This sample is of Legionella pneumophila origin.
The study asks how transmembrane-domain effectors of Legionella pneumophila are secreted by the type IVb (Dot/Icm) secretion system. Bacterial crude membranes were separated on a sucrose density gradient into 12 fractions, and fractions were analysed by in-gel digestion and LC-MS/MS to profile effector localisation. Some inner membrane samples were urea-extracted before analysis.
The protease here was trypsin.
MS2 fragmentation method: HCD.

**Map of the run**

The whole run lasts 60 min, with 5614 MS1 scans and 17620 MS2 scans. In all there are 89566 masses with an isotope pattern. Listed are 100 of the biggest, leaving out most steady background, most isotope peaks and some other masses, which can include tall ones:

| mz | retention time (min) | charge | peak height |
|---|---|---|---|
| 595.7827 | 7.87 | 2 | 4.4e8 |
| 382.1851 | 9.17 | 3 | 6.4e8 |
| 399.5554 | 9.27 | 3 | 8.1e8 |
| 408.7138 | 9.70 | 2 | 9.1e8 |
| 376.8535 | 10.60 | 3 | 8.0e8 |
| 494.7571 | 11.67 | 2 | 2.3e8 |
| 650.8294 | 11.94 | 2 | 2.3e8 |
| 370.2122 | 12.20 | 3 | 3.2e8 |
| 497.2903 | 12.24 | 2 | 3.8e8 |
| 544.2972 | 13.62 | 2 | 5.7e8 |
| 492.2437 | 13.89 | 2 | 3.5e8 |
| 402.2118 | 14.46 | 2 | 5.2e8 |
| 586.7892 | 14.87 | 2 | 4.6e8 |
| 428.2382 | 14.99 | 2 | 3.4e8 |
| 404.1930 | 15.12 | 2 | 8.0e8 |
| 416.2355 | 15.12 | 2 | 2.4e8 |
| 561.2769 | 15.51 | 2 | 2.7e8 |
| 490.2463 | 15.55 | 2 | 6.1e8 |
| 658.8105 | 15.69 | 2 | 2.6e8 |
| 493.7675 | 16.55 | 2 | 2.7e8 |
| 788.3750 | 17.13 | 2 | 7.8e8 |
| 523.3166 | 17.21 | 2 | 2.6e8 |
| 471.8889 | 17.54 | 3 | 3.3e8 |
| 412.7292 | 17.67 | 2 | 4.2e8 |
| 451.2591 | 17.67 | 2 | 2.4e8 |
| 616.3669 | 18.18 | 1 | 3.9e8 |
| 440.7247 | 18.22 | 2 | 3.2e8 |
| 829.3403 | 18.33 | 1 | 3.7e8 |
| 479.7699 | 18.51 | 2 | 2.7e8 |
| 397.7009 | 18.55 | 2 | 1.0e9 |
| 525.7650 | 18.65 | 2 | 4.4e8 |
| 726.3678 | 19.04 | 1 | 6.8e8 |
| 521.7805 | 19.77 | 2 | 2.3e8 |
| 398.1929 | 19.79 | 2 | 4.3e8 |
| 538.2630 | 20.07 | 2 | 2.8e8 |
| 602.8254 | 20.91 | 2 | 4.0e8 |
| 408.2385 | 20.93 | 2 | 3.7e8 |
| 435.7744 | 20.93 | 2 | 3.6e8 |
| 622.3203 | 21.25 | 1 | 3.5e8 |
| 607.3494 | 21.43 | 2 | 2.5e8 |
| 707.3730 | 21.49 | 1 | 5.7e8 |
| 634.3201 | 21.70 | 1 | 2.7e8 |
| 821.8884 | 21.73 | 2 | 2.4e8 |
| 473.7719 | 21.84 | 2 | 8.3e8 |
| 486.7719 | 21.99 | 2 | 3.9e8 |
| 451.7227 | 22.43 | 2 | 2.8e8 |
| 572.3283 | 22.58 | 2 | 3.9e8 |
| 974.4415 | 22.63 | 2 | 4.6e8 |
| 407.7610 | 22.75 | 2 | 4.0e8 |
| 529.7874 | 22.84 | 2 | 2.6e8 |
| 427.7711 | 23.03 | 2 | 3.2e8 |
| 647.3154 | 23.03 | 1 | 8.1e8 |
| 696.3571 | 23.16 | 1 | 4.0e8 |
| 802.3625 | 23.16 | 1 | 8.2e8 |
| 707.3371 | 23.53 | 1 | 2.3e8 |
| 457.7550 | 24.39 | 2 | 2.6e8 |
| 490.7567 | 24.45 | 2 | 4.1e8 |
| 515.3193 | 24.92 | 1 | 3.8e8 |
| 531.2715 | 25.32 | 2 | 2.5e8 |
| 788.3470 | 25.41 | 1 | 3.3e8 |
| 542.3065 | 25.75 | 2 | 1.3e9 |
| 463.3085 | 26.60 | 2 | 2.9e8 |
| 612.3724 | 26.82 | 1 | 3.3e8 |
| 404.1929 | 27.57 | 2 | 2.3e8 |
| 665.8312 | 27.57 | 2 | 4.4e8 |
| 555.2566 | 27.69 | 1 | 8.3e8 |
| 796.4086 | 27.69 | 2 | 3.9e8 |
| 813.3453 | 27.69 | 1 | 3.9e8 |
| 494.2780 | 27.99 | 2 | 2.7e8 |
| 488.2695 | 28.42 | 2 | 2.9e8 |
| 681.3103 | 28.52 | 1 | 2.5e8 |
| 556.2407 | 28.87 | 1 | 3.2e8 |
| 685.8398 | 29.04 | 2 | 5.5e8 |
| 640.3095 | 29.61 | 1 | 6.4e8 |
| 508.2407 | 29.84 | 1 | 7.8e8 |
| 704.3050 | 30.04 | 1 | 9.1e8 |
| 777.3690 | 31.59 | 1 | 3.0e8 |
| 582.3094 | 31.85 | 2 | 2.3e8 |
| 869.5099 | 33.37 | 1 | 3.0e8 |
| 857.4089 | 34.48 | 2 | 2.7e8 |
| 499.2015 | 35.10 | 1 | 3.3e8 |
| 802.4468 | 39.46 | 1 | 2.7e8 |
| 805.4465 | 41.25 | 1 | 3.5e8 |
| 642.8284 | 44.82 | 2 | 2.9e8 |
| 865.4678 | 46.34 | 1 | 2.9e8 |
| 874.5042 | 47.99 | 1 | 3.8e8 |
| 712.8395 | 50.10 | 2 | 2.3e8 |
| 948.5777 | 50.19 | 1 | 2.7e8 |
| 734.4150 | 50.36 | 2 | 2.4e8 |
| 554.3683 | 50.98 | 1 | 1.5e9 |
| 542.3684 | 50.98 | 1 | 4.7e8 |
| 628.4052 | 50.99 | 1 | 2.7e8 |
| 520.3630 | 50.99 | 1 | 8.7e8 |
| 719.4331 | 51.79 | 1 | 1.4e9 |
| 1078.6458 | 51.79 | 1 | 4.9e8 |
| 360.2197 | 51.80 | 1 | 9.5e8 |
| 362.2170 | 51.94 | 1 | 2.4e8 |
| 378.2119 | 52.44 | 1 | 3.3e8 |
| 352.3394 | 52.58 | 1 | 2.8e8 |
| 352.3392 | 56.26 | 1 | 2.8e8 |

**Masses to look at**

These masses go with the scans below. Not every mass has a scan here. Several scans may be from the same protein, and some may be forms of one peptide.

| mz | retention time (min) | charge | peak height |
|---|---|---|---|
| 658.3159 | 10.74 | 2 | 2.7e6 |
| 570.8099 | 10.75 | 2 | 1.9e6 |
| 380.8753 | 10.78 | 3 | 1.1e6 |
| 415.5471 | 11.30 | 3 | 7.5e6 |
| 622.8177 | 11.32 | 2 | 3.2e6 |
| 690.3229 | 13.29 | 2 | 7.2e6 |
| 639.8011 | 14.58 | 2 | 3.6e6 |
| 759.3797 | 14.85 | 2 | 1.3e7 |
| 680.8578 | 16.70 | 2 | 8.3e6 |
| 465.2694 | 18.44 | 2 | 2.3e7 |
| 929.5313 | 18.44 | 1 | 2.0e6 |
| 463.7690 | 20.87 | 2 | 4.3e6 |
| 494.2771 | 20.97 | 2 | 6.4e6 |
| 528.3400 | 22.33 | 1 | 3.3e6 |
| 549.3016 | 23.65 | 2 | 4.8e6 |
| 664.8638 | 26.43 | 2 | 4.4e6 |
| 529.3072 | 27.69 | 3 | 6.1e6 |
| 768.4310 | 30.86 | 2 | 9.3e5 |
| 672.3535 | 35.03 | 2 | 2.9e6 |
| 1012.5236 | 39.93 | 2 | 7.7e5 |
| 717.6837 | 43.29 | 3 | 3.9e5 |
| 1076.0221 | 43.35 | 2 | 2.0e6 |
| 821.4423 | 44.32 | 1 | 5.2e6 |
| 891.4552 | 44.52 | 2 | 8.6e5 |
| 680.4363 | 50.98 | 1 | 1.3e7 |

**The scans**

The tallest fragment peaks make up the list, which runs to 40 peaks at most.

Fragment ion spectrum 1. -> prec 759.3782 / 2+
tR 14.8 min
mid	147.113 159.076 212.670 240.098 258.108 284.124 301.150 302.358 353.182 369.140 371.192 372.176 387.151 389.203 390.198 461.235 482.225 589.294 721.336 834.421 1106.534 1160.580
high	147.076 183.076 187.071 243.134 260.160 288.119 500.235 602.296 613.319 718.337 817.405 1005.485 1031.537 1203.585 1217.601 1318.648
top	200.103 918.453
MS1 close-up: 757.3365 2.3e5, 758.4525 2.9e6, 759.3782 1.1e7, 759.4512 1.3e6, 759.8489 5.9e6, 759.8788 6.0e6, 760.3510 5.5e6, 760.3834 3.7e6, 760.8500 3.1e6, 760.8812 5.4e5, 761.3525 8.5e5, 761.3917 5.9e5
Annotated peaks: no ion series assigned
Assignment: not identified

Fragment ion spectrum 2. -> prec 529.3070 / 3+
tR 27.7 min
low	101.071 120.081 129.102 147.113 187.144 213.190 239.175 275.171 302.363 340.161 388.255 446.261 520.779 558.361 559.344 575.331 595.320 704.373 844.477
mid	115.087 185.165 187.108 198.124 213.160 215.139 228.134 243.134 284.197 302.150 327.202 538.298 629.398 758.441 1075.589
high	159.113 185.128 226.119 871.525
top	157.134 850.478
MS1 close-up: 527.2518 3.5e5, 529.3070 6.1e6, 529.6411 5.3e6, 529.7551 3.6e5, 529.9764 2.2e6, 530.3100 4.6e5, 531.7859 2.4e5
Annotated peaks: y1 +K = 147.113, y4 +GLE = 446.261, y5 +I = 559.344, y8 +PGH = 850.478, y10 +PQ = 1075.589, y10^2 = 538.298, y11^2 +N = 595.320, b2 +AL = 185.128, b3 +V = 284.197, y1-H2O = 129.102, a2 = 157.134, internal-LV-CO = 185.165, internal-PQ-CO = 198.124, internal-LV = 213.160, internal-LE-CO = 215.139, internal-PQ = 226.119, internal-LN = 228.134, internal-LE = 243.134, internal-VLN = 327.202, internal-NPQ = 340.161, internal-PGHIGL = 575.331, imm Q = 101.071
Assignment: ALVLNPQPGHIGLEK
Certainty: firm, 99%
Protein: Sugar ABC transporter substrate-binding protein (C3928_01605, A0A2S6F7R0)
Likely also present: SVIEAAVIGAK (2+, m/z 529.32): b2 = 187.108, y3 = 275.171, y4 = 388.255, y6 = 558.361, y7 = 629.398, y8 = 758.441, y9 = 871.525

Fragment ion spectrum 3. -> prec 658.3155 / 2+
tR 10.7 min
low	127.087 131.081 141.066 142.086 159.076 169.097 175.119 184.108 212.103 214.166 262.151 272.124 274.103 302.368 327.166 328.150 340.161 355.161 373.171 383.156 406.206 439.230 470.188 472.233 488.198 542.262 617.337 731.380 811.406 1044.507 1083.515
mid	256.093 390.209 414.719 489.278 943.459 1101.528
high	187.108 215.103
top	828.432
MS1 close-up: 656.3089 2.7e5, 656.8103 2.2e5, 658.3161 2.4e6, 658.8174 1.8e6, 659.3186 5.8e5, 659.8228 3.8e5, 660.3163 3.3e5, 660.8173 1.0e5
Annotated peaks: y1 +R = 175.119, y2 +S = 262.151, y3 +Q = 390.209, y4 +V = 489.278, y5 +Q = 617.337, y6 +N = 731.380, y7 +P = 828.432, y7^2 = 414.719, y8 +D = 943.459, y8^2 = 472.233, y9 +T = 1044.507, y10 +G = 1101.528, b2 +DV = 215.103, b3 +G = 272.124, b4 +T = 373.171, b5 +D = 488.198, y7-NH3 = 811.406, y7-NH3^2 = 406.206, y10-H2O = 1083.515, y10-H2O^2 = 542.262, b4-H2O = 355.161, b5-H2O = 470.188, a2 = 187.108, internal-GT-CO = 131.081, internal-GT-H2O = 141.066, internal-GT = 159.076, internal-PN-CO = 184.108, internal-PN = 212.103, internal-GTD-H2O = 256.093, internal-GTD = 274.103, internal-PNQ = 340.161, internal-PNQV = 439.230
Assignment: DVGTDPNQVQSR
Certainty: firm, 99%
Protein: Sugar ABC transporter substrate-binding protein (C3928_01605, A0A2S6F7R0)

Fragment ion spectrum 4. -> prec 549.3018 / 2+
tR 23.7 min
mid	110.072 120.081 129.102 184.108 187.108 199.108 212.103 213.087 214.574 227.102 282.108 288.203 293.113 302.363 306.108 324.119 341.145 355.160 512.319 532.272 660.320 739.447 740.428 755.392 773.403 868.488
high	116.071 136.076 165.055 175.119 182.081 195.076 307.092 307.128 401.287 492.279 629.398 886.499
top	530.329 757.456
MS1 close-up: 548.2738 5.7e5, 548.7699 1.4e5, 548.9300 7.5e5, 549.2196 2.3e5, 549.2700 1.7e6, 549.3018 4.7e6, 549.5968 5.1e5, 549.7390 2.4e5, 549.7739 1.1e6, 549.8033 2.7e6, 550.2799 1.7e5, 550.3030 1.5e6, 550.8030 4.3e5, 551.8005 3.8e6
Annotated peaks: y1 +R = 175.119, y2 +L = 288.203, y3 +L = 401.287, y4 +E = 530.329, y5 +V = 629.398, y6 +Q = 757.456, y7 +E = 886.499, y8^2 +P = 492.279, b2 +NP = 212.103, b3 +E = 341.145, y4-H2O = 512.319, y6-H2O = 739.447, y6-NH3 = 740.428, y7-H2O = 868.488, b2-NH3 = 195.076, b3-NH3 = 324.119, a2 = 184.108, internal-PE-CO = 199.108, internal-PE = 227.102, internal-PEQ = 355.160
Assignment: NPEQVELLR
Certainty: firm, 99%
Protein: Monovalent cation-H antiporter-2, CPA2 family (kefC_2, A0A378K8S9)

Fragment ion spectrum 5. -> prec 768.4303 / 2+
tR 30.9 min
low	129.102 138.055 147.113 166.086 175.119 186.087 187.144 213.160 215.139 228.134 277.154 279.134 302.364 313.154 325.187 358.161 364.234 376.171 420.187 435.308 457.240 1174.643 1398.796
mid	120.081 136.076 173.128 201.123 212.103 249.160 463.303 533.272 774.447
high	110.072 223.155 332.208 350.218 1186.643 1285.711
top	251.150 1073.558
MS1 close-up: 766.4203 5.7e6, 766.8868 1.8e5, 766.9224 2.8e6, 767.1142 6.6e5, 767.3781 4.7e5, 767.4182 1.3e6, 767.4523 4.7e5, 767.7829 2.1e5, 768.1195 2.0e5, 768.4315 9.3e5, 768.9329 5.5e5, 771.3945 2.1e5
Annotated peaks: y1 +R = 175.119, y7 = 774.447, y10 +PSD = 1073.558, y11 +L = 1186.643, y12 +V = 1285.711, y13 +L = 1398.796, b2 +HL = 251.150, b3 +V = 350.218, b4 +L = 463.303, b3-H2O = 332.208, a2 = 223.155, a4 = 435.308, internal-SL-CO = 173.128, internal-SL = 201.123, internal-LV = 213.160, imm H = 110.072
Assignment: HLVLPSDSLQSIAR
Certainty: good, 90%
Protein: Transglycosylase SLT domain-containing protein (JBK99_14925, A0AAN5Q4E0)

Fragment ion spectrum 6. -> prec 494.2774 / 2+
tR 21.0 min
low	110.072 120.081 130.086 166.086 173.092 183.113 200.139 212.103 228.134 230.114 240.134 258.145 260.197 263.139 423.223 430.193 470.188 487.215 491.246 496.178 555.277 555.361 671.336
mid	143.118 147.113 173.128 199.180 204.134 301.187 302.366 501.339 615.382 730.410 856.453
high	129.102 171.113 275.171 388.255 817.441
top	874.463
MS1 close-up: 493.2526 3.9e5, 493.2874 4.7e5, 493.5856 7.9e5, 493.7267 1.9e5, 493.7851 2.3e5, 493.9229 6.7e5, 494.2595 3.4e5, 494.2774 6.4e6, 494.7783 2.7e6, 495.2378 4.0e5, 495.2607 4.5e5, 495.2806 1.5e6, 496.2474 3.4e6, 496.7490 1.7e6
Annotated peaks: y1 +K = 147.113, y2 +G = 204.134, y3 +A = 275.171, y4 +L = 388.255, y5 +L = 501.339, y6 +N = 615.382, y7 +D = 730.410, y8 +S = 817.441, y9 +G = 874.463, b2 +LG = 171.113, b3 +S = 258.145, b5 +DN = 487.215, y1-H2O = 129.102, y1-NH3 = 130.086, y9-H2O = 856.453, b3-H2O = 240.134, b5-NH3 = 470.188, a2 = 143.118, internal-NL-CO = 200.139, internal-NL = 228.134, internal-SDNL = 430.193
Assignment: LGSDNLLAGK
Certainty: firm, 99%
Protein: Sugar ABC transporter substrate-binding protein (C3928_01605, A0A2S6F7R0)

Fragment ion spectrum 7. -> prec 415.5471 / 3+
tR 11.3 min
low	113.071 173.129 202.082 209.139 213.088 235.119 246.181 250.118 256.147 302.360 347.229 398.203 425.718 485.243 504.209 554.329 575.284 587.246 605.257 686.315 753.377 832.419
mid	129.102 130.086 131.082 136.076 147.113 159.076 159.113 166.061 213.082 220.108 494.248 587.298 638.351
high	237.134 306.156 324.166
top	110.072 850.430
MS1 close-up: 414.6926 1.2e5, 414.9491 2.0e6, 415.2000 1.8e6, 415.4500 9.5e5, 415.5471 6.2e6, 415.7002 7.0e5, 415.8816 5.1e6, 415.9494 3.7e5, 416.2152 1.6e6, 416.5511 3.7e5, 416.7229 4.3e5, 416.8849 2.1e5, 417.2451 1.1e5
Annotated peaks: y1 +K = 147.113, y2 +V = 246.181, y3 +T = 347.229, y5 +YQ = 638.351, y6 +D = 753.377, y7 +P = 850.430, y7^2 = 425.718, y8^2 +H = 494.248, y10^2 +SV = 587.298, b2 +AS = 159.076, y1-H2O = 129.102, y1-NH3 = 130.086, y7-H2O = 832.419, y8-H2O^2 = 485.243, a2 = 131.082, internal-VH-CO = 209.139, internal-PD = 213.088, internal-HP = 235.119, internal-VH = 237.134, internal-SVH-H2O = 306.156, internal-SVH = 324.166, internal-PDYQ = 504.209, internal-PDYQT = 605.257, imm H = 110.072, imm Y = 136.076
Assignment: ASVHPDYQTVK
Certainty: firm, 99%
Protein: Large ribosomal subunit protein bL31 (rpmE, Q5ZXT1)

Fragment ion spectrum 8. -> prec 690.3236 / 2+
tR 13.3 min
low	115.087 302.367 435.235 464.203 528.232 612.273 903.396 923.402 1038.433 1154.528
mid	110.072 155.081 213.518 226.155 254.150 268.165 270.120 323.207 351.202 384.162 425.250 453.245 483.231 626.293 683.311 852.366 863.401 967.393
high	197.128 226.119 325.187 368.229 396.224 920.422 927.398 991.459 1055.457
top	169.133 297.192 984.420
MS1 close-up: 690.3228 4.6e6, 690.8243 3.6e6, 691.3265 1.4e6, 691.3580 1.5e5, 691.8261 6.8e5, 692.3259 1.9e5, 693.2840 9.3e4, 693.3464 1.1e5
Annotated peaks: no ion series assigned
Assignment: no confident match

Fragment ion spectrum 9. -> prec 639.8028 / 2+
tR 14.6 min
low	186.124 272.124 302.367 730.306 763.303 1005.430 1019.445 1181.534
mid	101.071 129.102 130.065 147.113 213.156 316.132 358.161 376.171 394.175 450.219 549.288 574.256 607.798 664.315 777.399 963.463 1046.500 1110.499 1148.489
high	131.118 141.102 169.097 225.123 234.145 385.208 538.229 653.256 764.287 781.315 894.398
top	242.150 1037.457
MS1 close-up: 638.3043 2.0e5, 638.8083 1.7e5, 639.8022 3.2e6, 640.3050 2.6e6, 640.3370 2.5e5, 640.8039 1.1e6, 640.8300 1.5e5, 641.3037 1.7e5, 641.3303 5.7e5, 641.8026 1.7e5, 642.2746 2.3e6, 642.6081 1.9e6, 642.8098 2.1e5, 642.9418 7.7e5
Annotated peaks: y1 +K = 147.113, y2 +S = 234.145, y4 +TD = 450.219, y5 +V = 549.288, y6 +D = 664.315, y7 +I = 777.399, y9 +GE = 963.463, y10 +M(ox) = 1110.499, y11 +A = 1181.534, b2 +PA = 169.097, b3 +M(ox) = 316.132, b7 = 730.306, y1-H2O = 129.102, y10-CH4SO = 1046.500, a2 = 141.102, precursor-CH4SO^2 = 607.798, internal-EID = 358.161
Assignment: PAM(ox)GEIDVTDSK
Certainty: good, 90%
Protein: Secreted protein (JBJ86_02730, A0AAN5PEQ3)

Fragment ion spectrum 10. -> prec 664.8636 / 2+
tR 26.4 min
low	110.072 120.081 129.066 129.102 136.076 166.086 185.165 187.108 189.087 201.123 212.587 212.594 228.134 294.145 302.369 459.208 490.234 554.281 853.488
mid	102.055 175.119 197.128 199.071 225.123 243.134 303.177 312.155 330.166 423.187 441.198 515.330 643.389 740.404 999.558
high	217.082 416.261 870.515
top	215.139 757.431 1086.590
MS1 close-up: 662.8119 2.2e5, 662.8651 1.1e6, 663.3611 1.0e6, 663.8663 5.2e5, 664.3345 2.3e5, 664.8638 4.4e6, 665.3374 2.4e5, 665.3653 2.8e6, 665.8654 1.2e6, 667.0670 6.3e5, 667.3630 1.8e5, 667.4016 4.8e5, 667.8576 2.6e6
Annotated peaks: y1 +R = 175.119, y2 +Q = 303.177, y3 +I = 416.261, y4 +V = 515.330, y5 +Q = 643.389, y6 +N = 757.431, y7 +I = 870.515, y8 +E = 999.558, y9 +S = 1086.590, b2 +EI = 243.134, b3 +S = 330.166, b4 +E = 459.208, y6-NH3 = 740.404, y7-NH3 = 853.488, b2-H2O = 225.123, b3-H2O = 312.155, b4-H2O = 441.198, b5-H2O = 554.281, a1 = 102.055, a2 = 215.139, internal-SE-CO = 189.087, internal-SE-H2O = 199.071, internal-IS = 201.123, internal-SE = 217.082, internal-IN = 228.134
Assignment: EISEINQVIQR
Certainty: firm, 99%
Protein: TauD/TfdA-like domain-containing protein (JBJ86_10425, A0AAN5PK30)

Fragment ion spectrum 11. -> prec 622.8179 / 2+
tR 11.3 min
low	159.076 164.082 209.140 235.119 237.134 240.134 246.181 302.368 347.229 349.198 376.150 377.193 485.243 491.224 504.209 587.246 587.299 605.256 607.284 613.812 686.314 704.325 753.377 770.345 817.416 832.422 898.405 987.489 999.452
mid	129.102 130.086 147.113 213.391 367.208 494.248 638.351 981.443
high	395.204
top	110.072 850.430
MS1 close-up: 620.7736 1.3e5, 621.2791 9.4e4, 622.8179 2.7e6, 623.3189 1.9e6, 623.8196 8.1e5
Same neutral mass as scan 7, at another charge and at about the same time. The peaks in common include scan 7's y1, y2, y3, y5, y6, y7, y8^2 and y10^2.
Annotated peaks: y1 +K = 147.113, y2 +V = 246.181, y3 +T = 347.229, y5 +YQ = 638.351, y6 +D = 753.377, y6^2 = 377.193, y7 +P = 850.430, y8 +H = 987.489, y8^2 = 494.248, y10^2 +SV = 587.299, b2 +AS = 159.076, b4 +VH = 395.204, b6 +PD = 607.284, b7 +Y = 770.345, b8 +Q = 898.405, b9 +T = 999.452, y1-H2O = 129.102, y1-NH3 = 130.086, y7-H2O = 832.422, y8-H2O^2 = 485.243, b3-H2O = 240.134, b9-H2O = 981.443, b9-H2O^2 = 491.224, a4 = 367.208, precursor-H2O^2 = 613.812, internal-VH-CO = 209.140, internal-HP = 235.119, internal-VH = 237.134, internal-PDY = 376.150, internal-PDYQ = 504.209, internal-PDYQT = 605.256, internal-PDYQTV = 704.325, imm H = 110.072
Assignment: ASVHPDYQTVK
Certainty: firm, 99%
Protein: Large ribosomal subunit protein bL31 (rpmE, Q5ZXT1)

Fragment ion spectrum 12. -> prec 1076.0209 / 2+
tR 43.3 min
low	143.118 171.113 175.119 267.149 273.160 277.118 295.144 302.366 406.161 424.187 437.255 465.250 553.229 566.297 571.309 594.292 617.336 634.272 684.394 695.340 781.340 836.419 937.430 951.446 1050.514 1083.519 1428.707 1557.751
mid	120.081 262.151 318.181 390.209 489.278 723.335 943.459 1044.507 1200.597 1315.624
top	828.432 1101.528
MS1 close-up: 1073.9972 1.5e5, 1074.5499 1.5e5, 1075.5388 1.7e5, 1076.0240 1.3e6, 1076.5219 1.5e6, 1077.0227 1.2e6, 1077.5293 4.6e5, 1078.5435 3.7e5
Against scan 3, this peptide measures about 835.41 Da heavier. The peaks in common include that scan's y2, y3, y4, y5, y7, y8, y9 and y10. Shifted by that mass: that scan's b2 to 1050.514 (b9 here).
Annotated peaks: y1 +R = 175.119, y2 +S = 262.151, y3 +Q = 390.209, y4 +V = 489.278, y5 +Q = 617.336, y7 +PN = 828.432, y8 +D = 943.459, y9 +T = 1044.507, y10 +G = 1101.528, y11 +V = 1200.597, y12 +D = 1315.624, y13 +L = 1428.707, y14 +E = 1557.751, b2 +GI = 171.113, b3 +F = 318.181, b4 +F = 465.250, b5 +E = 594.292, b6 +E = 723.335, b7 +L = 836.419, b8 +D = 951.446, b9 +V = 1050.514, y10-H2O = 1083.519, a2 = 143.118, a4 = 437.255, a5 = 566.297, a6 = 695.340, internal-FF-CO = 267.149, internal-FE = 277.118, internal-FF = 295.144, internal-FEE = 406.161, internal-FFE = 424.187, internal-FFEE = 553.229, imm F = 120.081
Assignment: GIFFEELDVGTDPNQVQSR
Certainty: firm, 99%
Protein: Sugar ABC transporter substrate-binding protein (C3928_01605, A0A2S6F7R0)

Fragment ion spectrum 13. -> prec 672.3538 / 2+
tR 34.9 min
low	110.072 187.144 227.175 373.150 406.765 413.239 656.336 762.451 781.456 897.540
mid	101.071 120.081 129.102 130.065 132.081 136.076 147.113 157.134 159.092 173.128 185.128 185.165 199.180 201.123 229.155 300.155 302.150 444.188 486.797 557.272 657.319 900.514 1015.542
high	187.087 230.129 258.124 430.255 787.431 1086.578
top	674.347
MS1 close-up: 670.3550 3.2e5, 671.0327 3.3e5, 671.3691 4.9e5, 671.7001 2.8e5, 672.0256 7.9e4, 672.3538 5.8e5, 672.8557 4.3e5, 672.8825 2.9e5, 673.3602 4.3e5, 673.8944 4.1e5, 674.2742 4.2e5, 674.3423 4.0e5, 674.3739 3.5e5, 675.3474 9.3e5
Annotated peaks: y1 +K = 147.113, y6 = 674.347, y7 +L = 787.431, y8 +L = 900.514, y9 +D = 1015.542, y10 +A = 1086.578, b2 +AW = 258.124, b4 +AD = 444.188, b5 +L = 557.272, y1-H2O = 129.102, y6-H2O = 656.336, y6-NH3 = 657.319, a2 = 230.129, internal-LL-CO = 199.180, internal-LL = 227.175, internal-ADL = 300.155, internal-WAD = 373.150, internal-ADLL = 413.239, imm W = 159.092
Assignment: AWADLLPTNTNK
Certainty: firm, 99%
Protein: Secreted protein (JBJ86_02730, A0AAN5PEQ3)

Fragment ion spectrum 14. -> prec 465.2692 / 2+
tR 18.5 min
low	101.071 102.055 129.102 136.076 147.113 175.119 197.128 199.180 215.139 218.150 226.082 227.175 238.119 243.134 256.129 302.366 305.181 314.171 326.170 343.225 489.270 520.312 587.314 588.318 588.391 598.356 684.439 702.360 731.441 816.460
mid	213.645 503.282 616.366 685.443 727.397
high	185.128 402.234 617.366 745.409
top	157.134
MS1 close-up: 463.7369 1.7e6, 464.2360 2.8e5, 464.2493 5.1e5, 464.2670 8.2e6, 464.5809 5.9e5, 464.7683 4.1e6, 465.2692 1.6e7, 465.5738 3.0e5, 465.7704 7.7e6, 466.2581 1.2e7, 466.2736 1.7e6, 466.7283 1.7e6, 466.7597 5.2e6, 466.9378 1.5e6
Annotated peaks: y1 +K = 147.113, y2 +A = 218.150, y3 +S = 305.181, y4 +P = 402.234, y5 +T = 503.282, y6 +L = 616.366, y7 +E = 745.409, b2 +AL = 185.128, b3 +E = 314.171, y1-H2O = 129.102, y6-H2O = 598.356, y7-H2O = 727.397, a2 = 157.134, internal-LT-H2O = 197.128, internal-LT = 215.139, internal-PSA-H2O = 238.119, internal-LE = 243.134, internal-PSA = 256.129, imm E = 102.055
Assignment: ALELTPSAK
Certainty: firm, 99%
Protein: Sugar ABC transporter substrate-binding protein (C3928_01605, A0A2S6F7R0)

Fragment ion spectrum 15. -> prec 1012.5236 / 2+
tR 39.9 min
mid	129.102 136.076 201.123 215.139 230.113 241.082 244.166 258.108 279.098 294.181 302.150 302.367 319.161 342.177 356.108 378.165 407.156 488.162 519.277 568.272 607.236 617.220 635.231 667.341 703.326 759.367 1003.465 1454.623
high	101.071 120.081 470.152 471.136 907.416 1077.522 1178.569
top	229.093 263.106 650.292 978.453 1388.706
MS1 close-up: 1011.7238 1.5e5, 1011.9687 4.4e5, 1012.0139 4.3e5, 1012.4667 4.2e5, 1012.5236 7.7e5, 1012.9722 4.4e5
Annotated peaks: no ion series assigned
Assignment: unidentified
Some peaks fit a peptide that may have been co-isolated: QEDDFPLTVAGFSEENPK (2+, m/z 1011.96): y2 = 244.166, b2 = 258.108, b4 = 488.162, b5 = 635.231, y6 = 703.326, y8 = 907.416, y9 = 978.453, y10 = 1077.522, y11 = 1178.569, y13 = 1388.706

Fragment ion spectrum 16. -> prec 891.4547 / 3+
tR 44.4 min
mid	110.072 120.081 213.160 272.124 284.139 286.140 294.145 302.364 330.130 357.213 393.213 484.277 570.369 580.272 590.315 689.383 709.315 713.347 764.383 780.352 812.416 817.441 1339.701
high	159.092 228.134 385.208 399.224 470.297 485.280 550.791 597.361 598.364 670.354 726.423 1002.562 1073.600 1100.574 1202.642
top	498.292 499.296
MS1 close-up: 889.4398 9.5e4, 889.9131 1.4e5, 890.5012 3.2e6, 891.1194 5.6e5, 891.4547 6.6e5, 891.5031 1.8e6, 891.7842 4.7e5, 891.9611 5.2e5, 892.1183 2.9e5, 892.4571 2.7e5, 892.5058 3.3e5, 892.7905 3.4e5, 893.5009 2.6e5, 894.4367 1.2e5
Annotated peaks: no ion series assigned
Assignment: no confident match

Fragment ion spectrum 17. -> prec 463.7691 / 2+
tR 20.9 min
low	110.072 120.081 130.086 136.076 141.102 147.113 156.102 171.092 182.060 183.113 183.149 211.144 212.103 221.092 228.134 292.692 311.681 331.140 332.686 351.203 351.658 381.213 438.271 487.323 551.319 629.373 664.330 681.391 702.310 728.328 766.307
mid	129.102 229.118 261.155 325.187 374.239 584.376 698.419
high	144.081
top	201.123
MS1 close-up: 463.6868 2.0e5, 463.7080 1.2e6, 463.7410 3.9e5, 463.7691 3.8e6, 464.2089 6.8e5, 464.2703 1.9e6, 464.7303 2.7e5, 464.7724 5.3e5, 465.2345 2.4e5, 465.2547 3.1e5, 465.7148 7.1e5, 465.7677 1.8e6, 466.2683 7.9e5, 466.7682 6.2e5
Annotated peaks: y1 +K = 147.113, y2 +N = 261.155, y3 +I = 374.239, y4 +I = 487.323, y5 +P = 584.376, y5^2 = 292.692, y6 +N = 698.419, b2 +DI = 229.118, y1-H2O = 129.102, y1-NH3 = 130.086, y6-NH3 = 681.391, a2 = 201.123, internal-PI-CO = 183.149, internal-PI = 211.144, internal-NP = 212.103, internal-IN = 228.134, internal-INP = 325.187, internal-INPI = 438.271
Assignment: DINPIINK
Certainty: tentative, 50%
Other contenders: DLNPLINK, tentative, 50%
Mass alone cannot separate the I and L versions.
Protein: Symporter (C3928_12240, A0A2S6EXE7)

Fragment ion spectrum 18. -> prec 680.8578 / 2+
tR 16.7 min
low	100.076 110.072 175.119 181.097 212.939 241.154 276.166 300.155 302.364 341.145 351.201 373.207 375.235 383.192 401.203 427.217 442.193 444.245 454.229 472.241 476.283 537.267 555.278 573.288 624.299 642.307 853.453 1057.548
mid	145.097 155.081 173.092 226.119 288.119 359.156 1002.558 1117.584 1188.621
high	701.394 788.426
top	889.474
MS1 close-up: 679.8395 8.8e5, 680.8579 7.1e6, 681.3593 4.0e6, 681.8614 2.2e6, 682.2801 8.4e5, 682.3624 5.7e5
Annotated peaks: y1 +R = 175.119, y2 +T = 276.166, y3 +V = 375.235, y4 +T = 476.283, y6 +PQ = 701.394, y6^2 = 351.201, y7 +S = 788.426, y8 +T = 889.474, y9 +L = 1002.558, y10 +D = 1117.584, y11 +A = 1188.621, b2 +AT = 173.092, b4 +AD = 359.156, b5 +L = 472.241, b6 +T = 573.288, b2-H2O = 155.081, b3-H2O = 226.119, b4-H2O = 341.145, b5-H2O = 454.229, b6-H2O = 555.278, b7-H2O = 642.307, a2 = 145.097, a5 = 444.245, internal-TAD = 288.119, internal-ADL = 300.155, internal-TADL = 401.203
Assignment: ATADLTSPQTVTR
Certainty: firm, 99%
Protein: Secreted protein (JBJ86_02730, A0AAN5PEQ3)

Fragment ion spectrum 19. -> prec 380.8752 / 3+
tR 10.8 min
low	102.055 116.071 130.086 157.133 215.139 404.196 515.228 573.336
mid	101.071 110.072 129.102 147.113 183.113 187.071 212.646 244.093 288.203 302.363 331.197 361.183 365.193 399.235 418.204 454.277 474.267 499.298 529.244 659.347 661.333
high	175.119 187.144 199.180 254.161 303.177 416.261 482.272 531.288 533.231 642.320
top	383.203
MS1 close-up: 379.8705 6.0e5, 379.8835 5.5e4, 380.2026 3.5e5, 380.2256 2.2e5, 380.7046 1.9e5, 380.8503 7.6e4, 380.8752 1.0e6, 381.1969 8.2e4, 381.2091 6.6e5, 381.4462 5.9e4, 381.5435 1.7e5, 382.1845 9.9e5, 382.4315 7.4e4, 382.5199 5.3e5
Annotated peaks: y1 +R = 175.119, y2 +I = 288.203, y3 +Q = 416.261, y4 +D = 531.288, y5 +Q = 659.347, b2 +RP = 254.161, b3 +E = 383.203, b4 +V = 482.272, y3-NH3 = 399.235, y5-NH3 = 642.320, b3-H2O = 365.193, b7-H2O^2 = 418.204, a4 = 454.277, internal-QD = 244.093, imm Q = 101.071, imm E = 102.055
Assignment: RPEVQDQIR
Certainty: firm, 99%
Protein: Transglycosylase SLT domain-containing protein (JBK99_14925, A0AAN5Q4E0)

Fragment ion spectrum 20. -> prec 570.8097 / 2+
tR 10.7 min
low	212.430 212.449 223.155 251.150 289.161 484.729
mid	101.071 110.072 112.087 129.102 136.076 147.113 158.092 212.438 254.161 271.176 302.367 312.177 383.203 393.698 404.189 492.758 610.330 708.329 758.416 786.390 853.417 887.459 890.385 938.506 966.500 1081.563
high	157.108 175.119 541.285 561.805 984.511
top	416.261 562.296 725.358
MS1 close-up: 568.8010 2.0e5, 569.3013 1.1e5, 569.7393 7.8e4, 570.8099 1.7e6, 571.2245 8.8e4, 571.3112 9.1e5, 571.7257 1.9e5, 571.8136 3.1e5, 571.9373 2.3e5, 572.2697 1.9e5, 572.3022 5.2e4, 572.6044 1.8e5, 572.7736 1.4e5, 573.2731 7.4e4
Same neutral mass as scan 19, at another charge and at about the same time. Recurring here: scan 19's b2, b3, y1 and y3.
Annotated peaks: y1 +R = 175.119, y3 +QI = 416.261, y6 +VQD = 758.416, y7 +E = 887.459, y8 +P = 984.511, y8^2 = 492.758, b2 +RP = 254.161, b3 +E = 383.203, b5 +VQ = 610.330, b6 +D = 725.358, b7 +Q = 853.417, b8 +I = 966.500, y1-H2O = 157.108, y1-NH3 = 158.092, y2-NH3 = 271.176, b6-NH3 = 708.329, a8 = 938.506, precursor-H2O^2 = 561.805, precursor-NH3^2 = 562.296, imm Q = 101.071, imm R-NH3 = 112.087
Assignment: RPEVQDQIR
Certainty: firm, 99%
Protein: Transglycosylase SLT domain-containing protein (JBK99_14925, A0AAN5Q4E0)

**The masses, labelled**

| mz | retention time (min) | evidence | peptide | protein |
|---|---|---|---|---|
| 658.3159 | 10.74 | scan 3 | DVGTDPNQVQSR | Sugar ABC transporter substrate-binding protein (A0A2S6F7R0) |
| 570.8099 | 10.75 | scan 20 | RPEVQDQIR | Transglycosylase SLT domain-containing protein (A0AAN5Q4E0) |
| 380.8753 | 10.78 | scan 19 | RPEVQDQIR | Transglycosylase SLT domain-containing protein (A0AAN5Q4E0) |
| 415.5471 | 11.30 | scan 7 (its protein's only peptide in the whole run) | ASVHPDYQTVK | rpmE (rests on one peptide) |
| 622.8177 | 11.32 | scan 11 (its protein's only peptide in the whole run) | ASVHPDYQTVK | rpmE (rests on one peptide) |
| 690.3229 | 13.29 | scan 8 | unknown | - |
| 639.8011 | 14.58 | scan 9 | PAM(ox)GEIDVTDSK | Secreted protein (A0AAN5PEQ3) |
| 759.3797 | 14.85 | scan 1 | unknown | - |
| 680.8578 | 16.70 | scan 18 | ATADLTSPQTVTR | Secreted protein (A0AAN5PEQ3) |
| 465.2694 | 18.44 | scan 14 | ALELTPSAK | Sugar ABC transporter substrate-binding protein (A0A2S6F7R0) |
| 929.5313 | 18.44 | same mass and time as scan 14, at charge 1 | ALELTPSAK | Sugar ABC transporter substrate-binding protein (A0A2S6F7R0) |
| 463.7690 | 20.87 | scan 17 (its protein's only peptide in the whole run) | DINPIINK (I or L uncertain) | Symporter (A0A2S6EXE7) (rests on one peptide) |
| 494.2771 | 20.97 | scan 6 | LGSDNLLAGK | Sugar ABC transporter substrate-binding protein (A0A2S6F7R0) |
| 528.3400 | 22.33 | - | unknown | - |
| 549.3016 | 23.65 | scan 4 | NPEQVELLR | Monovalent cation-H antiporter-2, CPA2 family (A0A378K8S9) |
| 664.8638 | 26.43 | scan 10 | EISEINQVIQR | TauD/TfdA-like domain-containing protein (A0AAN5PK30) |
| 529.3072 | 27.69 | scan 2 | ALVLNPQPGHIGLEK | Sugar ABC transporter substrate-binding protein (A0A2S6F7R0) |
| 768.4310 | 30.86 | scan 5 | HLVLPSDSLQSIAR | Transglycosylase SLT domain-containing protein (A0AAN5Q4E0) |
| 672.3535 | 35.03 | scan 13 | AWADLLPTNTNK | Secreted protein (A0AAN5PEQ3) |
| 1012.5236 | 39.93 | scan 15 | unknown | - |
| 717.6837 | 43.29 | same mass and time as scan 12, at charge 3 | GIFFEELDVGTDPNQVQSR | Sugar ABC transporter substrate-binding protein (A0A2S6F7R0) |
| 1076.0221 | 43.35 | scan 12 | GIFFEELDVGTDPNQVQSR | Sugar ABC transporter substrate-binding protein (A0A2S6F7R0) |
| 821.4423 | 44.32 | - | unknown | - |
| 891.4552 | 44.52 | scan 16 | unknown | - |
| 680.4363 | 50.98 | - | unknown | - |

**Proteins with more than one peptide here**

- Scans 2, 3, 6, 12 and 14: 5 peptides of Sugar ABC transporter substrate-binding protein (C3928_01605, A0A2S6F7R0). These scans cover residues 127-136, 142-150, 152-166 and 179-197 of its 294 residues.
- Scans 5, 19 and 20: 2 peptides of Transglycosylase SLT domain-containing protein (JBK99_14925, A0AAN5Q4E0). These scans cover residues 50-58 and 309-322 of its 442 residues.
- Scans 9, 13 and 18: 3 peptides of Secreted protein (JBJ86_02730, A0AAN5PEQ3). These scans cover residues 148-159, 163-175 and 209-220 of its 304 residues.